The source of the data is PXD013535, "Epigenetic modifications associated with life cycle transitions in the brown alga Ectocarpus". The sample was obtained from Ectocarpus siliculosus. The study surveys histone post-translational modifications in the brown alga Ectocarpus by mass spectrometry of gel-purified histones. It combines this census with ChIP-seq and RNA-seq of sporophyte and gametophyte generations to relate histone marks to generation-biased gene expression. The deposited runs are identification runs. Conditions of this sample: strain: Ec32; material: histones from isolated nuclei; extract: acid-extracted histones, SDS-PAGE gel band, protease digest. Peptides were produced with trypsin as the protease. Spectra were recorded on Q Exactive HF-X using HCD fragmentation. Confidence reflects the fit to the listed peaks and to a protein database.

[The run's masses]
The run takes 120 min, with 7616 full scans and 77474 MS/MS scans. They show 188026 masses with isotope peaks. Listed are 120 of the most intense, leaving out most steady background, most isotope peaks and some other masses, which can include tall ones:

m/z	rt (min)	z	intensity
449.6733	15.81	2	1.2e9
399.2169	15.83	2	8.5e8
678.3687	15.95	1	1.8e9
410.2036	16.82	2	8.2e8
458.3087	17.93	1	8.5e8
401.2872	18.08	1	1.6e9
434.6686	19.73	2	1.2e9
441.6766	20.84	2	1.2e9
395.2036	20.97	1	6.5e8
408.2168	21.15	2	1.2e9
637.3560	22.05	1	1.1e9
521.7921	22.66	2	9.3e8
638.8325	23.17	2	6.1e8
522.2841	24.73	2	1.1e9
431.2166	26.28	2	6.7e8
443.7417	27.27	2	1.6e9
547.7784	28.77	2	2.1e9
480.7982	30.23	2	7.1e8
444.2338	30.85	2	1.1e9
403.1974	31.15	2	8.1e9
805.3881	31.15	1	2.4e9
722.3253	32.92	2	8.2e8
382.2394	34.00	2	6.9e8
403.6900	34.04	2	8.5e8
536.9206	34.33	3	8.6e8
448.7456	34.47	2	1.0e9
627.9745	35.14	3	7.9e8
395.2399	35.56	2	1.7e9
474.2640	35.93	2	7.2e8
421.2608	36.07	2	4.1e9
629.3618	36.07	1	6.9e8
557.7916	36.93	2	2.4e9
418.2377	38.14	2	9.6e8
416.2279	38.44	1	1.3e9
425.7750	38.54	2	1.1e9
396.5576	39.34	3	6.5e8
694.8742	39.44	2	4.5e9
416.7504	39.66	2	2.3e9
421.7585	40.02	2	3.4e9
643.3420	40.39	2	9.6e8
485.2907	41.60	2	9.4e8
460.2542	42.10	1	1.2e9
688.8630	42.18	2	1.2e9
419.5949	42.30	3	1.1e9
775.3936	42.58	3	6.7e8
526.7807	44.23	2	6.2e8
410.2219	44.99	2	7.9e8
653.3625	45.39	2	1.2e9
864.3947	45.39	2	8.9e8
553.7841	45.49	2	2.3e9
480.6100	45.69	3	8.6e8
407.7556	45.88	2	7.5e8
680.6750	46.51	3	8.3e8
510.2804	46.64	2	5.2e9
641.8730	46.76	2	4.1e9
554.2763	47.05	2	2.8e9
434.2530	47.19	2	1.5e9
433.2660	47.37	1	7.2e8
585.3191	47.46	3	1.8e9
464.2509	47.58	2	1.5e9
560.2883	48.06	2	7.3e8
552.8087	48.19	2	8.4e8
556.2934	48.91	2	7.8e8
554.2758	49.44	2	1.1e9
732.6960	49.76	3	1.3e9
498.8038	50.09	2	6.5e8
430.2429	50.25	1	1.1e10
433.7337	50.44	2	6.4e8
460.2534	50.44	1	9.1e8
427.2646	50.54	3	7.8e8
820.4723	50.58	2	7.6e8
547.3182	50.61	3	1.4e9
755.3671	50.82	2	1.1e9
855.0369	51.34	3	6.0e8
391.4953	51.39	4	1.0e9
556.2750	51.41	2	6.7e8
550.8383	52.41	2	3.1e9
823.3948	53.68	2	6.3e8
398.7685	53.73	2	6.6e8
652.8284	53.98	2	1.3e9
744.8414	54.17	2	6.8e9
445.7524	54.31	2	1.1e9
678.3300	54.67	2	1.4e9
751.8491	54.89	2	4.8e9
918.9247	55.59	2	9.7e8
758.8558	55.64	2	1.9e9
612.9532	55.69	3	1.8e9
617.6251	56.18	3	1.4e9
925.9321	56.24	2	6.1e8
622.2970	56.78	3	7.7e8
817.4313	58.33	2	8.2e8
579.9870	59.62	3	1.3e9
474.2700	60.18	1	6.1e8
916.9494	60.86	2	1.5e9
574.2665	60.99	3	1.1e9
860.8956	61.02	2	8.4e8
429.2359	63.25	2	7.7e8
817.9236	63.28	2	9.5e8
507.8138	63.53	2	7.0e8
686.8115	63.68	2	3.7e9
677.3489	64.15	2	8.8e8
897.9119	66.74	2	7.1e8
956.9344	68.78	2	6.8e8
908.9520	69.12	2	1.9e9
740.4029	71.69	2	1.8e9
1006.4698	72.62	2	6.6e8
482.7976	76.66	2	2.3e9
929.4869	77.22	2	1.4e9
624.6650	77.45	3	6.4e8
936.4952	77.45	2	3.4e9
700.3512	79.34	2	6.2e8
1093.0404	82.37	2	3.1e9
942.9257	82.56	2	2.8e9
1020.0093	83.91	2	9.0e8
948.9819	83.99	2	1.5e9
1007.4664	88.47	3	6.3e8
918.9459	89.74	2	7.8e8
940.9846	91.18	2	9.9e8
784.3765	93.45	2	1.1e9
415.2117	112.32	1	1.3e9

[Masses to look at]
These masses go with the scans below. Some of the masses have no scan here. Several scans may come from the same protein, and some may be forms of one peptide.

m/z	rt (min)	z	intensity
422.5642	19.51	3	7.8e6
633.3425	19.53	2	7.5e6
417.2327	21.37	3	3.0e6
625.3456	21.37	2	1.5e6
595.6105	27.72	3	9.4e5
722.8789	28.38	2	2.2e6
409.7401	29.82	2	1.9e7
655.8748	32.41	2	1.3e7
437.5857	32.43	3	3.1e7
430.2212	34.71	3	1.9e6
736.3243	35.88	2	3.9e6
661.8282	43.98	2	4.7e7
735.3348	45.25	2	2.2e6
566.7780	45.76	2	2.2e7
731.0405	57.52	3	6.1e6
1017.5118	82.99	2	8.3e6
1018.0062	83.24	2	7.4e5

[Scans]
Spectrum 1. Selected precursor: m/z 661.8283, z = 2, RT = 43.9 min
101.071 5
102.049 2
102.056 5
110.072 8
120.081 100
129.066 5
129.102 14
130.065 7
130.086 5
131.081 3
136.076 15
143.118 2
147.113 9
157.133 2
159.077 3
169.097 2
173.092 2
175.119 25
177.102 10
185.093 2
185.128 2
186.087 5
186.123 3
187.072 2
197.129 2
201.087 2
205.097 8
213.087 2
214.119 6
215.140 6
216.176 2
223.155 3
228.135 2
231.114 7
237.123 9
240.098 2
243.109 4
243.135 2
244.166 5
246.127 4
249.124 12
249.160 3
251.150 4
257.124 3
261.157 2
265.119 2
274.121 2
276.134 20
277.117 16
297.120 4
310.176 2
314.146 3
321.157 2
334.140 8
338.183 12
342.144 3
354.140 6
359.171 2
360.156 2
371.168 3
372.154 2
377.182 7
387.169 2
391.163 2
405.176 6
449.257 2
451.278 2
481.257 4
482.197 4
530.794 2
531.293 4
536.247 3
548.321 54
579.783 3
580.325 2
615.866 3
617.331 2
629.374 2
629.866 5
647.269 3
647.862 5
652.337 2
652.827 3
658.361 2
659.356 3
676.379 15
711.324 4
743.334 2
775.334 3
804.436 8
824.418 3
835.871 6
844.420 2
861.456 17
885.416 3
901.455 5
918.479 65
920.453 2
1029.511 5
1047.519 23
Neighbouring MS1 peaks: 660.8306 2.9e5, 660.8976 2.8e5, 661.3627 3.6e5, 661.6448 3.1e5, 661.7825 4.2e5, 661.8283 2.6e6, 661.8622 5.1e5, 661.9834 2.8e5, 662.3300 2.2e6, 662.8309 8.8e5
Fragment assignments: 175.119 (y1), 338.183 (y2), 548.321 (y4), 676.379 (y5), 804.436 (y6), 861.456 (y7), 918.479 (y8), 1047.519 (y9), 129.066 (b2), 276.134 (b3), 405.176 (b4), 775.334 (b8), 321.157 (y2-NH3), 531.293 (y4-NH3), 659.356 (y5-NH3), 901.455 (y8-NH3), 1029.511 (y9-H2O), 387.169 (b4-H2O), 101.071 (a2), 377.182 (a4), 652.827 (p-H2O 2+), 159.077 (int EG-CO), 177.102 (int GF-CO), 186.087 (int GQ), 187.072 (int EG), 205.097 (int GF), 243.109 (int GGQ), 249.124 (int FE-CO), 257.124 (int QQ), 277.117 (int FE), 314.146 (int GQQ), 334.140 (int GFE), 371.168 (int GGQQ), 372.154 (int EGGQ), 391.163 (int GFEG), 102.056 (immonium E), 120.081 (immonium F), 136.076 (immonium Y)
Proposed sequence: AGFEGGQQPLYR - 0.99

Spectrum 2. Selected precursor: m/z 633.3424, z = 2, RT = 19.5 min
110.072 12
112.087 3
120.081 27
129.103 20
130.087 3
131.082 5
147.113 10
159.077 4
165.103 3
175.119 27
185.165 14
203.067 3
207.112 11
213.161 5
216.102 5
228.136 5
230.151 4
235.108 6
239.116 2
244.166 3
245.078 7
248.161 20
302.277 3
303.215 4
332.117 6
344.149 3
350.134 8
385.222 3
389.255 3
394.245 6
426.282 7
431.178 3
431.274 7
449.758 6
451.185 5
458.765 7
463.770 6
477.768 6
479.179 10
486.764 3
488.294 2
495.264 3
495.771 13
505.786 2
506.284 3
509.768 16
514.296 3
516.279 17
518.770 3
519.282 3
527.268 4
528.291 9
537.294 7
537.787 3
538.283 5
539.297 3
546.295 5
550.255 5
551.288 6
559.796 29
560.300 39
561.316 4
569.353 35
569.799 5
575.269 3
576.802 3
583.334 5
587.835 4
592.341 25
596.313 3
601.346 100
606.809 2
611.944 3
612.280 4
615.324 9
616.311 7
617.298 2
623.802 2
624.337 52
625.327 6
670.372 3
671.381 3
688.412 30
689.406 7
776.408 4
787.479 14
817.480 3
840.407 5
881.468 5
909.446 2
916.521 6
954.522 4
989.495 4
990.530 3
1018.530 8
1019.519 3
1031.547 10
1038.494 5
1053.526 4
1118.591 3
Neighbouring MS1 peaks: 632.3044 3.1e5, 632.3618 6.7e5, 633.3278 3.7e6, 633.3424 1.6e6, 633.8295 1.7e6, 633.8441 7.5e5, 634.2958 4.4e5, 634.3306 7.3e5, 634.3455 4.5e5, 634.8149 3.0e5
Fragment assignments: 147.113 (y1), 248.161 (y2), 385.222 (y3), 539.297 (y5), 596.313 (y6), 840.407 (y8), 1053.526 (y10), 527.268 (y10 2+), 576.802 (y11 2+), 213.161 (b2), 426.282 (b4), 670.372 (b6), 881.468 (b9), 1018.530 (b10), 509.768 (b10 2+), 560.300 (b11 2+), 129.103 (y1-H2O), 130.087 (y1-NH3), 230.151 (y2-H2O), 776.408 (y8-CH4SO), 551.288 (b11-H2O 2+), 185.165 (a2), 990.530 (a10), 601.346 (p-CH4SO 2+), 624.337 (p-H2O 2+), 110.072 (immonium H), 112.087 (immonium R-NH3)
Proposed sequence: LVGRPM[Oxidation]GPGHTK - 0.99
Apparently also in the isolation window: FSDEVKEQKR/2 at m/z 633.33, with 175.119 (y1), 235.108 (b2), 303.215 (y2), 350.134 (b3), 431.274 (y3), 479.179 (b4), 688.412 (y5), 787.479 (y6), 916.521 (y7), 1031.547 (y8)

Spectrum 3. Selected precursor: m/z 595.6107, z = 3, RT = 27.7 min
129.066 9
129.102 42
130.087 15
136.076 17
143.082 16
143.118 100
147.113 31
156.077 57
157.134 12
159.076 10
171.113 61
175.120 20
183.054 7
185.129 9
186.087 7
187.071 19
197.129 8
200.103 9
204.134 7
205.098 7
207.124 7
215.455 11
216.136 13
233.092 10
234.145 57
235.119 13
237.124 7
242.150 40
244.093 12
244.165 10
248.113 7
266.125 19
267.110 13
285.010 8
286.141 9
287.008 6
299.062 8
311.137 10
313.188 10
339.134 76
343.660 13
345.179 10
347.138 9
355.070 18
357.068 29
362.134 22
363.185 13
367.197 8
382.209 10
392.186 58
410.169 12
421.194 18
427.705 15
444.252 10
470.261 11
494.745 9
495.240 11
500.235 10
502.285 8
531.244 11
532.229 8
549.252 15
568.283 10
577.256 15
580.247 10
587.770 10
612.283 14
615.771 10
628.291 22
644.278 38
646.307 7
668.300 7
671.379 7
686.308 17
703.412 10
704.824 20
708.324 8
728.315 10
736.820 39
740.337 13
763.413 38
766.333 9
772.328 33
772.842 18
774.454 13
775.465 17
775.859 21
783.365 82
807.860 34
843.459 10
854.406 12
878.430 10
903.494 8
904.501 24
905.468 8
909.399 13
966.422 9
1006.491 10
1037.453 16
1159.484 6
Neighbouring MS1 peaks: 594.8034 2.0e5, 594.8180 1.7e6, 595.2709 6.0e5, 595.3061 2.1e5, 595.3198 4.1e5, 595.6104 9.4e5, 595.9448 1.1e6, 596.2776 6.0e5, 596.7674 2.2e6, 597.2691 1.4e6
Fragment assignments: 147.113 (y1), 1159.484 (y10), 580.247 (y10 2+), 615.771 (y11 2+), 644.278 (y12 2+), 736.820 (y14 2+), 772.328 (y15 2+), 807.860 (y16 2+), 171.113 (b2), 242.150 (b3), 313.188 (b4), 129.102 (y1-H2O), 130.087 (y1-NH3), 728.315 (y14-NH3 2+), 143.118 (a2), 200.103 (int AAG)
Proposed sequence: GIAAGQGASC[Carbamidomethyl]GFGM[Dioxidation]RGQK - 0.35

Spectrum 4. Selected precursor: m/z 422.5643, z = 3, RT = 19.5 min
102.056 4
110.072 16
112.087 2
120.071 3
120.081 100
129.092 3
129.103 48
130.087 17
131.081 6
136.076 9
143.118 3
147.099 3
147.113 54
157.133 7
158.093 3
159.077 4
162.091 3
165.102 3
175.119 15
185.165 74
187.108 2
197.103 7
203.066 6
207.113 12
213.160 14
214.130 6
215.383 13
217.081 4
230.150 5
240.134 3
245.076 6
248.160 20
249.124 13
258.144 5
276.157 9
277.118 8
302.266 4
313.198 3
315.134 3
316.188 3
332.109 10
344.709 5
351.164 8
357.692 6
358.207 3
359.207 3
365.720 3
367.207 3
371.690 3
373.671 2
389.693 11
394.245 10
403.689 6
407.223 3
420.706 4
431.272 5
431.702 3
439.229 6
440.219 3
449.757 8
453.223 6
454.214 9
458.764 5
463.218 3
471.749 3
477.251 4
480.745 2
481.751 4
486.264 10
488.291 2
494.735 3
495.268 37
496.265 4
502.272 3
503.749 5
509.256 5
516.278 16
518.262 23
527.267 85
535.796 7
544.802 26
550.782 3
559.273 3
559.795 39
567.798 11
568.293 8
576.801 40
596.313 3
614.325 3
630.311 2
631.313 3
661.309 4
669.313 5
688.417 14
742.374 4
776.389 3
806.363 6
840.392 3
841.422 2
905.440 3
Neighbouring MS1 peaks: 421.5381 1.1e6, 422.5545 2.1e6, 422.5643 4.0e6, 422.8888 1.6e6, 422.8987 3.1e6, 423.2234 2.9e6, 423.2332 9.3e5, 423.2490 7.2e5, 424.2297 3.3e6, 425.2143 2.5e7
The same neutral mass as scan 2, in a different charge state and at about the same time. Shared peaks include scan 2's b2, y1, y2, y6, y10 2+ and y11 2+.
Fragment assignments: 147.113 (y1), 248.160 (y2), 596.313 (y6), 420.706 (y8 2+), 527.267 (y10 2+), 576.801 (y11 2+), 213.160 (b2), 129.103 (y1-H2O), 130.087 (y1-NH3), 230.150 (y2-H2O), 367.207 (y3-H2O), 495.268 (y10-CH4SO 2+), 518.262 (y10-H2O 2+), 544.802 (y11-CH4SO 2+), 567.798 (y11-H2O 2+), 568.293 (y11-NH3 2+), 185.165 (a2), 313.198 (int VGR), 110.072 (immonium H), 112.087 (immonium R-NH3)
Proposed sequence: LVGRPM[Oxidation]GPGHTK - 0.99

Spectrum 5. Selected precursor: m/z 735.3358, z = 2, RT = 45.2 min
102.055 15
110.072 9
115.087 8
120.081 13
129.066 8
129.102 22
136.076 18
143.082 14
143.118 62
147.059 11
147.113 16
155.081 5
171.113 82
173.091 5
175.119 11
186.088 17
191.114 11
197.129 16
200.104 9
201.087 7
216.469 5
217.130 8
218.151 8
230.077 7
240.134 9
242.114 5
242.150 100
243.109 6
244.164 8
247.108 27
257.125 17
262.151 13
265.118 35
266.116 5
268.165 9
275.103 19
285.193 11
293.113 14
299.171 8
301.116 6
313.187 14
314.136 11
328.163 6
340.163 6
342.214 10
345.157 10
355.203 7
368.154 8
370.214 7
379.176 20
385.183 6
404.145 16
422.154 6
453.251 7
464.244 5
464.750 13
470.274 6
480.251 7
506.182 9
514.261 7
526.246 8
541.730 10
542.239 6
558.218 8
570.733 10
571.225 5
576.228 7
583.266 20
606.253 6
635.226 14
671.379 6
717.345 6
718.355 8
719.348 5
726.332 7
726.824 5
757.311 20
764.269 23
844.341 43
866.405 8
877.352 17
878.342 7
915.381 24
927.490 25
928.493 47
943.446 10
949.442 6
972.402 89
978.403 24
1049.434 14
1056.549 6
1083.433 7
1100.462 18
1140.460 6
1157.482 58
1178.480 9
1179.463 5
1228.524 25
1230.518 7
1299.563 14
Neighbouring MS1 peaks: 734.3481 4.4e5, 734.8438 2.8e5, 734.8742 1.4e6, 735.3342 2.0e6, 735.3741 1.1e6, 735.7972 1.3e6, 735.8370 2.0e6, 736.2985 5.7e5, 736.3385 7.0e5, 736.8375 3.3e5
Fragment assignments: 175.119 (y1), 379.176 (y3), 526.246 (y4), 583.266 (y5), 757.311 (y6), 844.341 (y7), 915.381 (y8), 972.402 (y9), 1100.462 (y10), 1157.482 (y11), 1228.524 (y12), 1299.563 (y13), 171.113 (b2), 242.150 (b3), 313.187 (b4), 1083.433 (y10-NH3), 541.730 (y10-H2O 2+), 1140.460 (y11-NH3), 570.733 (y11-NH3 2+), 606.253 (y12-NH3 2+), 143.118 (a2), 285.193 (a4), 726.332 (p-H2O 2+), 726.824 (p-NH3 2+), 115.087 (int AA-CO), 129.066 (int AG), 143.082 (int AA), 186.088 (int GQ), 200.104 (int AAG), 243.109 (int GQG), 257.125 (int AGQ), 328.163 (int AAGQ), 120.081 (immonium F)
Proposed sequence: GIAAGQGASC[Propionamide]GFGM[Oxidation]R - 0.90

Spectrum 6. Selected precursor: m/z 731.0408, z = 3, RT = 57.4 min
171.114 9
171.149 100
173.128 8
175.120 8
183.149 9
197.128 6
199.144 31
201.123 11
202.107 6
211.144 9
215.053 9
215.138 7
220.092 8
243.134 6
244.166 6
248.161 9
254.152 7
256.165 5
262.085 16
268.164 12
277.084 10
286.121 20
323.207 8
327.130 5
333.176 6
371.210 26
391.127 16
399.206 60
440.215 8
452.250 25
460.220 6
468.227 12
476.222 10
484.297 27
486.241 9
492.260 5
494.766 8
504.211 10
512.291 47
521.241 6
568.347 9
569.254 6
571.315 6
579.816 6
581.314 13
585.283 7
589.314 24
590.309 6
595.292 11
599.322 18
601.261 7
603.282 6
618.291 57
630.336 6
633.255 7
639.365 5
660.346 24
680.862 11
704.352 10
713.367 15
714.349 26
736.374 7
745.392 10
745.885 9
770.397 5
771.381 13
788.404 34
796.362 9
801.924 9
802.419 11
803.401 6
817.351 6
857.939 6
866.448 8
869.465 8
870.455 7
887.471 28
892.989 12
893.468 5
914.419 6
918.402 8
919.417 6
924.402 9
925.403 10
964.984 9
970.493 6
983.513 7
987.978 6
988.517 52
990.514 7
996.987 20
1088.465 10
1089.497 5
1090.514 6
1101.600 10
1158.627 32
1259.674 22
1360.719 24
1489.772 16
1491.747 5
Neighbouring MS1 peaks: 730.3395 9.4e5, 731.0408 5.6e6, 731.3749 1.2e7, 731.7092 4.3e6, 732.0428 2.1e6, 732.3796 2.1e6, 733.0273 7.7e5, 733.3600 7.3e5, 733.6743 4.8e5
Fragment assignments: 248.161 (y2), 452.250 (y4), 589.314 (y5), 660.346 (y6), 788.404 (y7), 887.471 (y8), 988.517 (y9), 494.766 (y9 2+), 1101.600 (y10), 1158.627 (y11), 579.816 (y11 2+), 1259.674 (y12), 630.336 (y12 2+), 1360.719 (y13), 680.862 (y13 2+), 1489.772 (y14), 745.392 (y14 2+), 801.924 (y15 2+), 866.448 (y16 2+), 996.987 (y19 2+), 199.144 (b2), 256.165 (b3), 460.220 (b5), 1090.514 (b11), 770.397 (y7-H2O), 771.381 (y7-NH3), 869.465 (y8-H2O), 870.455 (y8-NH3), 736.374 (y14-H2O 2+), 857.939 (y16-NH3 2+), 964.984 (y19-CH4SO 2+), 987.978 (y19-H2O 2+), 914.419 (b9-H2O), 171.149 (a2), 171.114 (int GL), 173.128 (int TV-CO), 197.128 (int LT-H2O), 201.123 (int TV), 215.138 (int LT), 243.134 (int EL), 262.085 (int GGM[Oxidation]), 277.084 (int M[Oxidation]E), 391.127 (int GGM[Oxidation]E), 802.419 (y15 2+ 13C)
Proposed sequence: VVGGM[Oxidation]ELETTGLTVQAHGFTK - 0.99

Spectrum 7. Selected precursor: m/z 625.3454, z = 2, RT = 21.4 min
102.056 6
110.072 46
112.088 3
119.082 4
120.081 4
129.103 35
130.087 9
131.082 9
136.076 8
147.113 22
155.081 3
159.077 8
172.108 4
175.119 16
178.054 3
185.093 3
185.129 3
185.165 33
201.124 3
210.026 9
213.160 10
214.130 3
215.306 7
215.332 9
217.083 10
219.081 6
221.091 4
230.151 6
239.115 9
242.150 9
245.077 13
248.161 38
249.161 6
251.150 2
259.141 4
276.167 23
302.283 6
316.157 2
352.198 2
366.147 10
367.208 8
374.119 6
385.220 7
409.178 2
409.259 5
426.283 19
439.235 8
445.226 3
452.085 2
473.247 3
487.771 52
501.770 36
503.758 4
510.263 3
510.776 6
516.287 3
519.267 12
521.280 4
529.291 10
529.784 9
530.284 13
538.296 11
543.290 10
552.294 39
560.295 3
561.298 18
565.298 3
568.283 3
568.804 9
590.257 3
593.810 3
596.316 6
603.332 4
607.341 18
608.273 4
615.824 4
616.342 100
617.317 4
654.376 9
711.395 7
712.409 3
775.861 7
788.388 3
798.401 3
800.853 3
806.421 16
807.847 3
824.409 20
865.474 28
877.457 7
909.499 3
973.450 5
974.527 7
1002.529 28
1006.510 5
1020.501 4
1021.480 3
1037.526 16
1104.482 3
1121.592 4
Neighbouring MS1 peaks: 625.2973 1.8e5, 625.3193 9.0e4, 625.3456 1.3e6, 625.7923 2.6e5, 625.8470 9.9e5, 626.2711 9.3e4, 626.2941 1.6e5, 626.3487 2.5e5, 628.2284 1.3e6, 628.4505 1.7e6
Against scan 2, the neutral mass is about 15.99 Da lighter. Shared peaks include that scan's b2, b4, y1, y2, y3 and y6. Shifted by that mass, divided by the ion's charge: that scan's b6 to 654.376, b9 to 865.474, b10 to 1002.529, b10 2+ to 501.770, b11 2+ to 552.294.
Fragment assignments: 147.113 (y1), 248.161 (y2), 385.220 (y3), 596.316 (y6), 824.409 (y8), 1037.526 (y10), 519.267 (y10 2+), 568.804 (y11 2+), 213.160 (b2), 426.283 (b4), 654.376 (b6), 711.395 (b7), 865.474 (b9), 1002.529 (b10), 501.770 (b10 2+), 552.294 (b11 2+), 129.103 (y1-H2O), 130.087 (y1-NH3), 230.151 (y2-H2O), 367.208 (y3-H2O), 521.280 (y5-H2O), 1020.501 (y10-NH3), 510.263 (y10-H2O 2+), 560.295 (y11-NH3 2+), 409.259 (b4-NH3), 543.290 (b11-H2O 2+), 185.165 (a2), 616.342 (p-H2O 2+), 155.081 (int GP), 214.130 (int GR), 239.115 (int HT), 110.072 (immonium H), 112.088 (immonium R-NH3)
Proposed sequence: LVGRPMGPGHTK - 0.99

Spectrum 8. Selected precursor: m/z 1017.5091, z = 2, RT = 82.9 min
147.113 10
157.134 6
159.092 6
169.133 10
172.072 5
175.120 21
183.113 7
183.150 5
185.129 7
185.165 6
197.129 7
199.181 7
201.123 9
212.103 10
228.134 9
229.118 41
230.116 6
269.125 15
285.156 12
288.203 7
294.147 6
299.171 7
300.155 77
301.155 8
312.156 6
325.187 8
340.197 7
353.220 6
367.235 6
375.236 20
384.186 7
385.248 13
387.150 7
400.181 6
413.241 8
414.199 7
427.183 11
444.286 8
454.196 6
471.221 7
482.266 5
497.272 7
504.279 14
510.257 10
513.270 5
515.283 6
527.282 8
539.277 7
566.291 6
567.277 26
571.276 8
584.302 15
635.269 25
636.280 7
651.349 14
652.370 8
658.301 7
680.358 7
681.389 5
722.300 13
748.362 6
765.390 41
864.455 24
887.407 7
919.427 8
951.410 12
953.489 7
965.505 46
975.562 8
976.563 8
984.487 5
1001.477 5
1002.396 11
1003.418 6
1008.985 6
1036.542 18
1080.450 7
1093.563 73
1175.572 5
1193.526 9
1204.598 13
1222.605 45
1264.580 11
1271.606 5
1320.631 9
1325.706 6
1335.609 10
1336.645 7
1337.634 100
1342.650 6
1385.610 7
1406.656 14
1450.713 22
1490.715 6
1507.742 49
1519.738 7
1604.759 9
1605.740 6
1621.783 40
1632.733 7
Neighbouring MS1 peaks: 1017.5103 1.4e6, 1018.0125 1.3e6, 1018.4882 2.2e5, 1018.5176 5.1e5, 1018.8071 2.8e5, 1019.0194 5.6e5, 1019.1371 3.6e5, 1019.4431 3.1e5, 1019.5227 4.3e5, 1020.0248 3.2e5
Fragment assignments: 175.120 (y1), 288.203 (y2), 375.236 (y3), 504.279 (y4), 651.349 (y5), 765.390 (y6), 864.455 (y7), 965.505 (y8), 1036.542 (y9), 1093.563 (y10), 1222.605 (y11), 1337.634 (y12), 1450.713 (y13), 1507.742 (y14), 1621.783 (y15), 229.118 (b2), 300.155 (b3), 413.241 (b4), 527.282 (b5), 584.302 (b6), 748.362 (y6-NH3), 1204.598 (y11-H2O), 1490.715 (y14-NH3), 1604.759 (y15-NH3), 510.257 (b5-NH3), 566.291 (b6-H2O), 567.277 (b6-NH3), 680.358 (b7-NH3), 201.123 (a2), 157.134 (int AL-CO), 172.072 (int NG), 185.129 (int AL), 212.103 (int GAT-H2O), 228.134 (int LN), 230.116 (int GAT), 285.156 (int LNG), 299.171 (int ALN), 400.181 (int NGLD), 414.199 (int DALN)
Proposed sequence: LDALNGLDEGATVNFESLR - 0.99

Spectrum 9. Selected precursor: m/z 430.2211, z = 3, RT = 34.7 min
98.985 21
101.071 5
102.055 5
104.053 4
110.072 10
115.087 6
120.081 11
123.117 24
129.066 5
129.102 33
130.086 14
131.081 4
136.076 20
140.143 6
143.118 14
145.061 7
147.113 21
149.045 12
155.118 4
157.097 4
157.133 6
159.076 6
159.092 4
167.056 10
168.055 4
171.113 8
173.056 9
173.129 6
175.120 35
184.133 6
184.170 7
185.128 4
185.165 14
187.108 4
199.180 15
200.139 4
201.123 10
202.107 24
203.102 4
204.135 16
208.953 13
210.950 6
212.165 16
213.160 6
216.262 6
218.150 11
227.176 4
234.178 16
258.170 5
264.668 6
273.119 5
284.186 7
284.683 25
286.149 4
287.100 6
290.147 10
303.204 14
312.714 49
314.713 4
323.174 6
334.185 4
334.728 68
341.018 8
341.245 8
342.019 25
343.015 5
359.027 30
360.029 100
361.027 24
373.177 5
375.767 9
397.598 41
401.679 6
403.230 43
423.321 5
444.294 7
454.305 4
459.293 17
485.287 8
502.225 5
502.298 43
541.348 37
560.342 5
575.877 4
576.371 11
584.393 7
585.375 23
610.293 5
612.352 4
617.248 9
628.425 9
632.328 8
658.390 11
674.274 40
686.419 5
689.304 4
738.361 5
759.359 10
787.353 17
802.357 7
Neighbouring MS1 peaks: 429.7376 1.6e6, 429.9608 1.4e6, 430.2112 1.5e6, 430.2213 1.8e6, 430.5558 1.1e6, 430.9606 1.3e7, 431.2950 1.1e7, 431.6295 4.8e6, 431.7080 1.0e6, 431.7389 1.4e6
Fragment assignments: 175.120 (y1), 290.147 (y2), 403.230 (y3), 502.298 (y4), 286.149 (b2), 373.177 (b3), 502.225 (b4), 617.248 (b5), 674.274 (b6), 787.353 (b7), 273.119 (y2-NH3), 759.359 (a7), 102.055 (immonium E)
Proposed sequence: RESEDGLVLDR - 0.99
Apparently also in the isolation window: DGGGIGVVGK/2 at m/z 429.74, with 147.113 (y1), 173.056 (b2), 204.135 (y2), 287.100 (b4), 303.204 (y3), 459.293 (y5), 686.419 (y8)

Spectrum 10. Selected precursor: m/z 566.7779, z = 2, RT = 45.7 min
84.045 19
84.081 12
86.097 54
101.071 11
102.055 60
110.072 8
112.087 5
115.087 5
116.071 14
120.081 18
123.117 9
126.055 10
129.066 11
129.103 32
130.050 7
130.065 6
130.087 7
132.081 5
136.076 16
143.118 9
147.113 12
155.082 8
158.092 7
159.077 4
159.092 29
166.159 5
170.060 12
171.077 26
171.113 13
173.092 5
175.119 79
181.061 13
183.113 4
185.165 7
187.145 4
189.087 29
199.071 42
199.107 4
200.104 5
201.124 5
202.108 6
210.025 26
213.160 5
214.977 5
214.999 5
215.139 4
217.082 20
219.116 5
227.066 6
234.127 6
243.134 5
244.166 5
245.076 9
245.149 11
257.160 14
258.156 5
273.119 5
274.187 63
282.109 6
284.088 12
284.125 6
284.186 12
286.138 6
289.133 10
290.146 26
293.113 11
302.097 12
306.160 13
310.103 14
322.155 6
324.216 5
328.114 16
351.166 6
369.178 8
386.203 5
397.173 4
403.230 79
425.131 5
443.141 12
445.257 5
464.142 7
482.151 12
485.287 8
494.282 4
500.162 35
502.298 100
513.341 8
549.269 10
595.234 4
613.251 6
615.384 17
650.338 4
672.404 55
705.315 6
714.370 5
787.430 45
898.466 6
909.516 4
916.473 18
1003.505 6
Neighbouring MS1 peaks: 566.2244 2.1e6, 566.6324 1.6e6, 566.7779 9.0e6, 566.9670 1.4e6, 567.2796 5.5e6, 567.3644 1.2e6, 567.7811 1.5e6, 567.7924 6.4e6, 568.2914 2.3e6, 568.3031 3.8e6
Against scan 9, this peptide measures about 156.10 Da lighter. The peaks in common include that scan's y1, y2, y3 and y4. Shifted by that mass: that scan's b3 to 217.082 (b2 here).
Fragment assignments: 175.119 (y1), 290.146 (y2), 403.230 (y3), 502.298 (y4), 615.384 (y5), 672.404 (y6), 787.430 (y7), 916.473 (y8), 1003.505 (y9), 217.082 (b2), 158.092 (y1-NH3), 273.119 (y2-NH3), 386.203 (y3-NH3), 898.466 (y8-H2O), 199.071 (b2-H2O), 328.114 (b3-H2O), 443.141 (b4-H2O), 500.162 (b5-H2O), 613.251 (b6-H2O), 102.055 (a1), 189.087 (a2), 143.118 (int GL-CO), 171.113 (int GL), 185.165 (int LV-CO), 213.160 (int LV), 227.066 (int ED-H2O), 245.076 (int ED), 284.088 (int EDG-H2O), 286.138 (int DGL), 302.097 (int EDG), 84.045 (immonium E-H2O), 86.097 (immonium L/I), 112.087 (immonium R-NH3)
Proposed sequence: ESEDGLVLDR - 0.99

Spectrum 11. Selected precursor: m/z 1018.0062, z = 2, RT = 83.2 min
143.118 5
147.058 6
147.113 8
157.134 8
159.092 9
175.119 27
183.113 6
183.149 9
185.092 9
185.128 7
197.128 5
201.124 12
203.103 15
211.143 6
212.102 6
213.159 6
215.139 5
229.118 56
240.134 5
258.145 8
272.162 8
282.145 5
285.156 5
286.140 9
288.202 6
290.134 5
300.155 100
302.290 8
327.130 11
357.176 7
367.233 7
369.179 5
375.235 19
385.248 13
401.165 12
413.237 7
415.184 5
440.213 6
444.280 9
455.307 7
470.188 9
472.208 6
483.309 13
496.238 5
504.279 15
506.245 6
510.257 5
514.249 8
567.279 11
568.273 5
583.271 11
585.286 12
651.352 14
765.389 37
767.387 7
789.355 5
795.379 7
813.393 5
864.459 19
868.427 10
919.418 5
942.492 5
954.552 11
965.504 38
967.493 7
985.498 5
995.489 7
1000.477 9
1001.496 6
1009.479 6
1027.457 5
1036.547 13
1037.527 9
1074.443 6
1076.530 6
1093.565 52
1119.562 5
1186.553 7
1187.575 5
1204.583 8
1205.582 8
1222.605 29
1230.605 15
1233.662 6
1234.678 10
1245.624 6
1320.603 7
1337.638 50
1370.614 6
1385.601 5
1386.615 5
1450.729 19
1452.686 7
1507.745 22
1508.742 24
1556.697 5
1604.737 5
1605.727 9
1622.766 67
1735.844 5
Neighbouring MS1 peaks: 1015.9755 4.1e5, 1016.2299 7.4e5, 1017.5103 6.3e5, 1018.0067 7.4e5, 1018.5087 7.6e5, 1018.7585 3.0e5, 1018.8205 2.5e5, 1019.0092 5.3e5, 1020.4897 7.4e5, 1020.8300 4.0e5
Against scan 8, this peptide measures about 0.99 Da heavier. Recurring here: scan 8's y7, y8, y9, y10, y11, y12, y13 and y14. Moved by the same mass: that scan's b6 to 585.286, y15 to 1622.766.
Fragment assignments: 175.119 (y1), 288.202 (y2), 375.235 (y3), 504.279 (y4), 651.352 (y5), 765.389 (y6), 864.459 (y7), 965.504 (y8), 1036.547 (y9), 1093.565 (y10), 1222.605 (y11), 1337.638 (y12), 1450.729 (y13), 1507.745 (y14), 1622.766 (y15), 1735.844 (y16), 868.427 (y16 2+), 229.118 (b2), 300.155 (b3), 413.237 (b4), 585.286 (b6), 813.393 (b8), 1076.530 (y10-NH3), 1204.583 (y11-H2O), 1205.582 (y11-NH3), 1320.603 (y12-NH3), 1604.737 (y15-H2O), 1605.727 (y15-NH3), 282.145 (b3-H2O), 510.257 (b5-H2O), 567.279 (b6-H2O), 795.379 (b8-H2O), 201.124 (a2), 272.162 (a3), 1009.479 (p-NH3 2+), 157.134 (int AL-CO), 185.128 (int AL), 286.140 (int LN[Deamidated]G), 357.176 (int ALN[Deamidated]G), 401.165 (int N[Deamidated]GLD), 415.184 (int DALN[Deamidated]), 1508.742 (y14 13C)
Proposed sequence: LDALN[Deamidated]GLDEGATVNFESLR - 0.98

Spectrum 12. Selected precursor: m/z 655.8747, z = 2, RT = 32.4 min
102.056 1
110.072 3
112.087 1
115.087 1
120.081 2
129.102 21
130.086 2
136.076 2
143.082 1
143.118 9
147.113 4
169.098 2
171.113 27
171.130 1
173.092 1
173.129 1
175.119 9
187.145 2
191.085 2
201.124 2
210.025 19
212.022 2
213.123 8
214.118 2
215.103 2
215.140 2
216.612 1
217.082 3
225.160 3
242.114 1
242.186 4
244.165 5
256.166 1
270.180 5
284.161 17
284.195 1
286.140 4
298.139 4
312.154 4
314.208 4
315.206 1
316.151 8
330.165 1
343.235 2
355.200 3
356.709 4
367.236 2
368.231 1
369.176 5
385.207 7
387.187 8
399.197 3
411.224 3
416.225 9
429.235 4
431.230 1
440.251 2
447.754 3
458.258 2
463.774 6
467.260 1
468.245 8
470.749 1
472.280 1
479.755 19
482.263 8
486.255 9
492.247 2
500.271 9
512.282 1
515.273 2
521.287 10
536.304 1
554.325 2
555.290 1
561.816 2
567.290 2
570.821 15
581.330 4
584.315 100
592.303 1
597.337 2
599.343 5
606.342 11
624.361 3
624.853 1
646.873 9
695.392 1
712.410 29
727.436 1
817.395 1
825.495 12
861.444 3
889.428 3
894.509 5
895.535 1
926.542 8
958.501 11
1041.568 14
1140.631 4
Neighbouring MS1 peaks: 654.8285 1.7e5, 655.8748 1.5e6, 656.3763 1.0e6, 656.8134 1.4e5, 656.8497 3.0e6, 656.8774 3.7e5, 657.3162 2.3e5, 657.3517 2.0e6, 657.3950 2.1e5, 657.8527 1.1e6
Fragment assignments: 175.119 (y1), 416.225 (y4), 584.315 (y6), 712.410 (y7), 356.709 (y7 2+), 825.495 (y8), 926.542 (y9), 463.774 (y9 2+), 1041.568 (y10), 521.287 (y10 2+), 1140.631 (y11), 570.821 (y11 2+), 606.342 (y12 2+), 171.113 (b2), 270.180 (b3), 385.207 (b4), 486.255 (b5), 599.343 (b6), 727.436 (b7), 399.197 (y4-NH3), 567.290 (y6-NH3), 512.282 (y10-H2O 2+), 561.816 (y11-H2O 2+), 597.337 (y12-H2O 2+), 468.245 (b5-H2O), 581.330 (b6-H2O), 143.118 (a2), 242.186 (a3), 458.258 (a5), 646.873 (p-H2O 2+), 169.098 (int PA), 187.145 (int TL-CO), 215.103 (int VD), 215.140 (int TL), 217.082 (int DT), 242.114 (int PGS), 286.140 (int AVD), 298.139 (int VDT-H2O), 312.154 (int DTL-H2O), 316.151 (int VDT), 330.165 (int DTL), 343.235 (int TLK), 387.187 (int AVDT), 429.235 (int VDTL), 112.087 (immonium R-NH3)
Proposed sequence: VAVDTLKPAPGSR - 0.99

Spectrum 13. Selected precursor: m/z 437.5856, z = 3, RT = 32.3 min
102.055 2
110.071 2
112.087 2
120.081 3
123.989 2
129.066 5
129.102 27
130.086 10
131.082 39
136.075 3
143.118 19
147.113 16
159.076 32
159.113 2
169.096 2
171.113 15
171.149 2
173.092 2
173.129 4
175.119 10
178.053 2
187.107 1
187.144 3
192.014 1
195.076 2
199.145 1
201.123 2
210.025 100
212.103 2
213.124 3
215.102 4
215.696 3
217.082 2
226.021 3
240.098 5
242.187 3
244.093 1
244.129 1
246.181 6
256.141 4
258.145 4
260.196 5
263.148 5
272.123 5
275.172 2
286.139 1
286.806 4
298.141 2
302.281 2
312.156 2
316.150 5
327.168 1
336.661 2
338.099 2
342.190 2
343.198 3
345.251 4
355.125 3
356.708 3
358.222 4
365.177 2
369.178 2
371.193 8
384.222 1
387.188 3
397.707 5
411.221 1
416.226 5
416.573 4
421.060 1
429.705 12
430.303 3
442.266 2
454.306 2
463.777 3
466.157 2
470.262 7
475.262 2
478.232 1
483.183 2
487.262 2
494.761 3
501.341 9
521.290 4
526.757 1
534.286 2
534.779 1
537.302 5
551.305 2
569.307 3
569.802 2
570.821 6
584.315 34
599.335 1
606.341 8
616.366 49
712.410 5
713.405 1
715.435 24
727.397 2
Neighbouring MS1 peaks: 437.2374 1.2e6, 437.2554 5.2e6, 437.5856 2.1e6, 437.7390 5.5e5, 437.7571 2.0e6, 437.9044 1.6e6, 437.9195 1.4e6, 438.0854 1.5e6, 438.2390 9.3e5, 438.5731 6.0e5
The same neutral mass as scan 12, in a different charge state and at about the same time. Shared peaks include scan 12's y4, y6, y7, y7 2+, y9 2+, y10 2+, y11 2+ and y12 2+.
Fragment assignments: 175.119 (y1), 416.226 (y4), 487.262 (y5), 584.315 (y6), 712.410 (y7), 356.708 (y7 2+), 463.777 (y9 2+), 521.290 (y10 2+), 570.821 (y11 2+), 606.341 (y12 2+), 171.113 (b2), 599.335 (b6), 143.118 (a2), 242.187 (a3), 112.087 (immonium R-NH3)
Proposed sequence: VAVDTLKPAPGSR - 0.99

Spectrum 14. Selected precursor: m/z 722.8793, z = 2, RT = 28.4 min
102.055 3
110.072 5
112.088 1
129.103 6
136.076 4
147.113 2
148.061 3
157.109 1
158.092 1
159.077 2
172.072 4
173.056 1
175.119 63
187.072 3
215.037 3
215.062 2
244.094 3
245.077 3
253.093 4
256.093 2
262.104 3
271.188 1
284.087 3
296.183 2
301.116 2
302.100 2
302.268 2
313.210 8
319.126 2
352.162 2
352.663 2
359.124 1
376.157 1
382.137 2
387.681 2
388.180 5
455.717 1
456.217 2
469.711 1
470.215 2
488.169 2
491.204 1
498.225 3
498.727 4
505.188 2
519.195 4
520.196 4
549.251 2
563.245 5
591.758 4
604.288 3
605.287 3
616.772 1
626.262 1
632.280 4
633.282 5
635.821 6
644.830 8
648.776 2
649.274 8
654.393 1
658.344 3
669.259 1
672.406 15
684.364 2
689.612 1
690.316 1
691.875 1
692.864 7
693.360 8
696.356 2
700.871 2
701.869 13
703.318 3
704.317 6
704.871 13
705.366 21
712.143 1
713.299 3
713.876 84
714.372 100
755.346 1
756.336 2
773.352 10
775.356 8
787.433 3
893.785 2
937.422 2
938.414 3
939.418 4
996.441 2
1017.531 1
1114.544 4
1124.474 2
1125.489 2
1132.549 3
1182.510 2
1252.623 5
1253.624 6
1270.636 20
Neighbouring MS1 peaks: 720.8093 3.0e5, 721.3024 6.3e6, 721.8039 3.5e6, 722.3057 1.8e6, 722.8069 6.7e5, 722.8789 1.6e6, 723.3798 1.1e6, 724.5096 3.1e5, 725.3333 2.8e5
Relative to scan 10, this peptide measures about 312.20 Da heavier. The peaks in common include that scan's y1, y6 and y7.
Fragment assignments: 175.119 (y1), 672.406 (y6), 787.433 (y7), 1132.549 (y10), 644.830 (y11 2+), 313.210 (b2), 773.352 (b6), 1270.636 (b11), 635.821 (b11 2+), 157.109 (y1-H2O), 158.092 (y1-NH3), 654.393 (y6-H2O), 1114.544 (y10-H2O), 296.183 (b2-NH3), 755.346 (b6-H2O), 756.336 (b6-NH3), 1252.623 (b11-H2O), 1253.624 (b11-NH3), 713.876 (p-H2O 2+), 714.372 (p-NH3 2+), 173.056 (int DG), 245.077 (int ED), 284.087 (int EDG-H2O), 302.100 (int EDG), 102.055 (immonium E), 112.088 (immonium R-NH3)
Proposed sequence: RRESEDGLVLDR - 0.65

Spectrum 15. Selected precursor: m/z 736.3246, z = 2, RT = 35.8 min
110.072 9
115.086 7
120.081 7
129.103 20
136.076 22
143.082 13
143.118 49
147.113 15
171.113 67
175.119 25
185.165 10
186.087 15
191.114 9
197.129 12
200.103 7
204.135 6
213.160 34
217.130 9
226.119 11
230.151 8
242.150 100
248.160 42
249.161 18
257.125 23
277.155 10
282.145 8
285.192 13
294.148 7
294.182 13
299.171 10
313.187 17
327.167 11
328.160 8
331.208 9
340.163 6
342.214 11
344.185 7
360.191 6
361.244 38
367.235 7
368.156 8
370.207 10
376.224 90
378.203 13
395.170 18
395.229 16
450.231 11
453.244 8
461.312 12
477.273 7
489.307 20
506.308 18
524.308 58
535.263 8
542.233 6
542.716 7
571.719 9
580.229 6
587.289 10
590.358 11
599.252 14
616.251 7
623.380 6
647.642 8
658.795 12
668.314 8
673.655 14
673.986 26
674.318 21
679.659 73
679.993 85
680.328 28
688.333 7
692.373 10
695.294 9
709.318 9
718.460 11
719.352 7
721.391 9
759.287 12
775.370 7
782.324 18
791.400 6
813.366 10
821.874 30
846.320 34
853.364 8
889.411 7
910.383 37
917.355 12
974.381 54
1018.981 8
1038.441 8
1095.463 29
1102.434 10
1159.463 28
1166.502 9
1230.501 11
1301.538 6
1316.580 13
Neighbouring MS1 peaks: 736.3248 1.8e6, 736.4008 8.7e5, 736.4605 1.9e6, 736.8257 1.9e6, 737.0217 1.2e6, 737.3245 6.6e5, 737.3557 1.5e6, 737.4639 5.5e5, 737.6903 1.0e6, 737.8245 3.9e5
Against scan 5, the neutral mass is about 1.98 Da heavier. Shared peaks include that scan's b2, b3, b4 and y1. Moved by the same mass: that scan's y6 to 759.287, y7 to 846.320, y8 to 917.355, y9 to 974.381, y10 to 1102.434.
Fragment assignments: 175.119 (y1), 395.170 (y3), 542.233 (y4), 599.252 (y5), 759.287 (y6), 846.320 (y7), 917.355 (y8), 974.381 (y9), 1102.434 (y10), 1159.463 (y11), 580.229 (y11 2+), 1230.501 (y12), 1301.538 (y13), 171.113 (b2), 242.150 (b3), 313.187 (b4), 370.207 (b5), 542.716 (y10-H2O 2+), 571.719 (y11-NH3 2+), 143.118 (a2), 285.192 (a4), 342.214 (a5), 200.103 (int AAG), 257.125 (int AGQ), 328.160 (int AAGQ), 120.081 (immonium F)
Proposed sequence: GIAAGQGASC[Carbamidomethyl]GFGM[Dioxidation]R - 0.90

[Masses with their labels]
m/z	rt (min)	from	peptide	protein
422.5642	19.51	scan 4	LVGRPM[Oxidation]GPGHTK	PRP
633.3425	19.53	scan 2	LVGRPM[Oxidation]GPGHTK	PRP
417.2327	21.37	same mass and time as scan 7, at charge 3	LVGRPMGPGHTK	PRP
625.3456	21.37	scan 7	LVGRPMGPGHTK	PRP
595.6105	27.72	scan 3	GIAAGQGASC[Carbamidomethyl]GFGM[Dioxidation]RGQK (only a guess)	PRP, if the peptide is right
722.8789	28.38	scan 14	RRESEDGLVLDR (uncertain)	PRP, if the peptide is right
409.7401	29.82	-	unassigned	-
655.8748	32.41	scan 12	VAVDTLKPAPGSR	PRP
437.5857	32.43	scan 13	VAVDTLKPAPGSR	PRP
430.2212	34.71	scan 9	RESEDGLVLDR	PRP
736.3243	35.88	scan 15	GIAAGQGASC[Carbamidomethyl]GFGM[Dioxidation]R	PRP
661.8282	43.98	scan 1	AGFEGGQQPLYR	PRP
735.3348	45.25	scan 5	GIAAGQGASC[Propionamide]GFGM[Oxidation]R	PRP
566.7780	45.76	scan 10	ESEDGLVLDR	PRP
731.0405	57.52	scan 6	VVGGM[Oxidation]ELETTGLTVQAHGFTK	PRP
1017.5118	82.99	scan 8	LDALNGLDEGATVNFESLR	PRP
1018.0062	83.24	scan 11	LDALN[Deamidated]GLDEGATVNFESLR	PRP

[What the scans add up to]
- Scans 1, 2, 4, 5, 6, 7, 8, 9, 10, 11, 12, 13 and 15: 8 peptides of Chloroplast 50S ribosomal protein L15 (PRP, D7FKW4). These scans cover residues 54-77, 86-100, 112-123, 128-139, 147-165 and 180-200 of its 233 residues. Scans 3 and 14 may belong here too.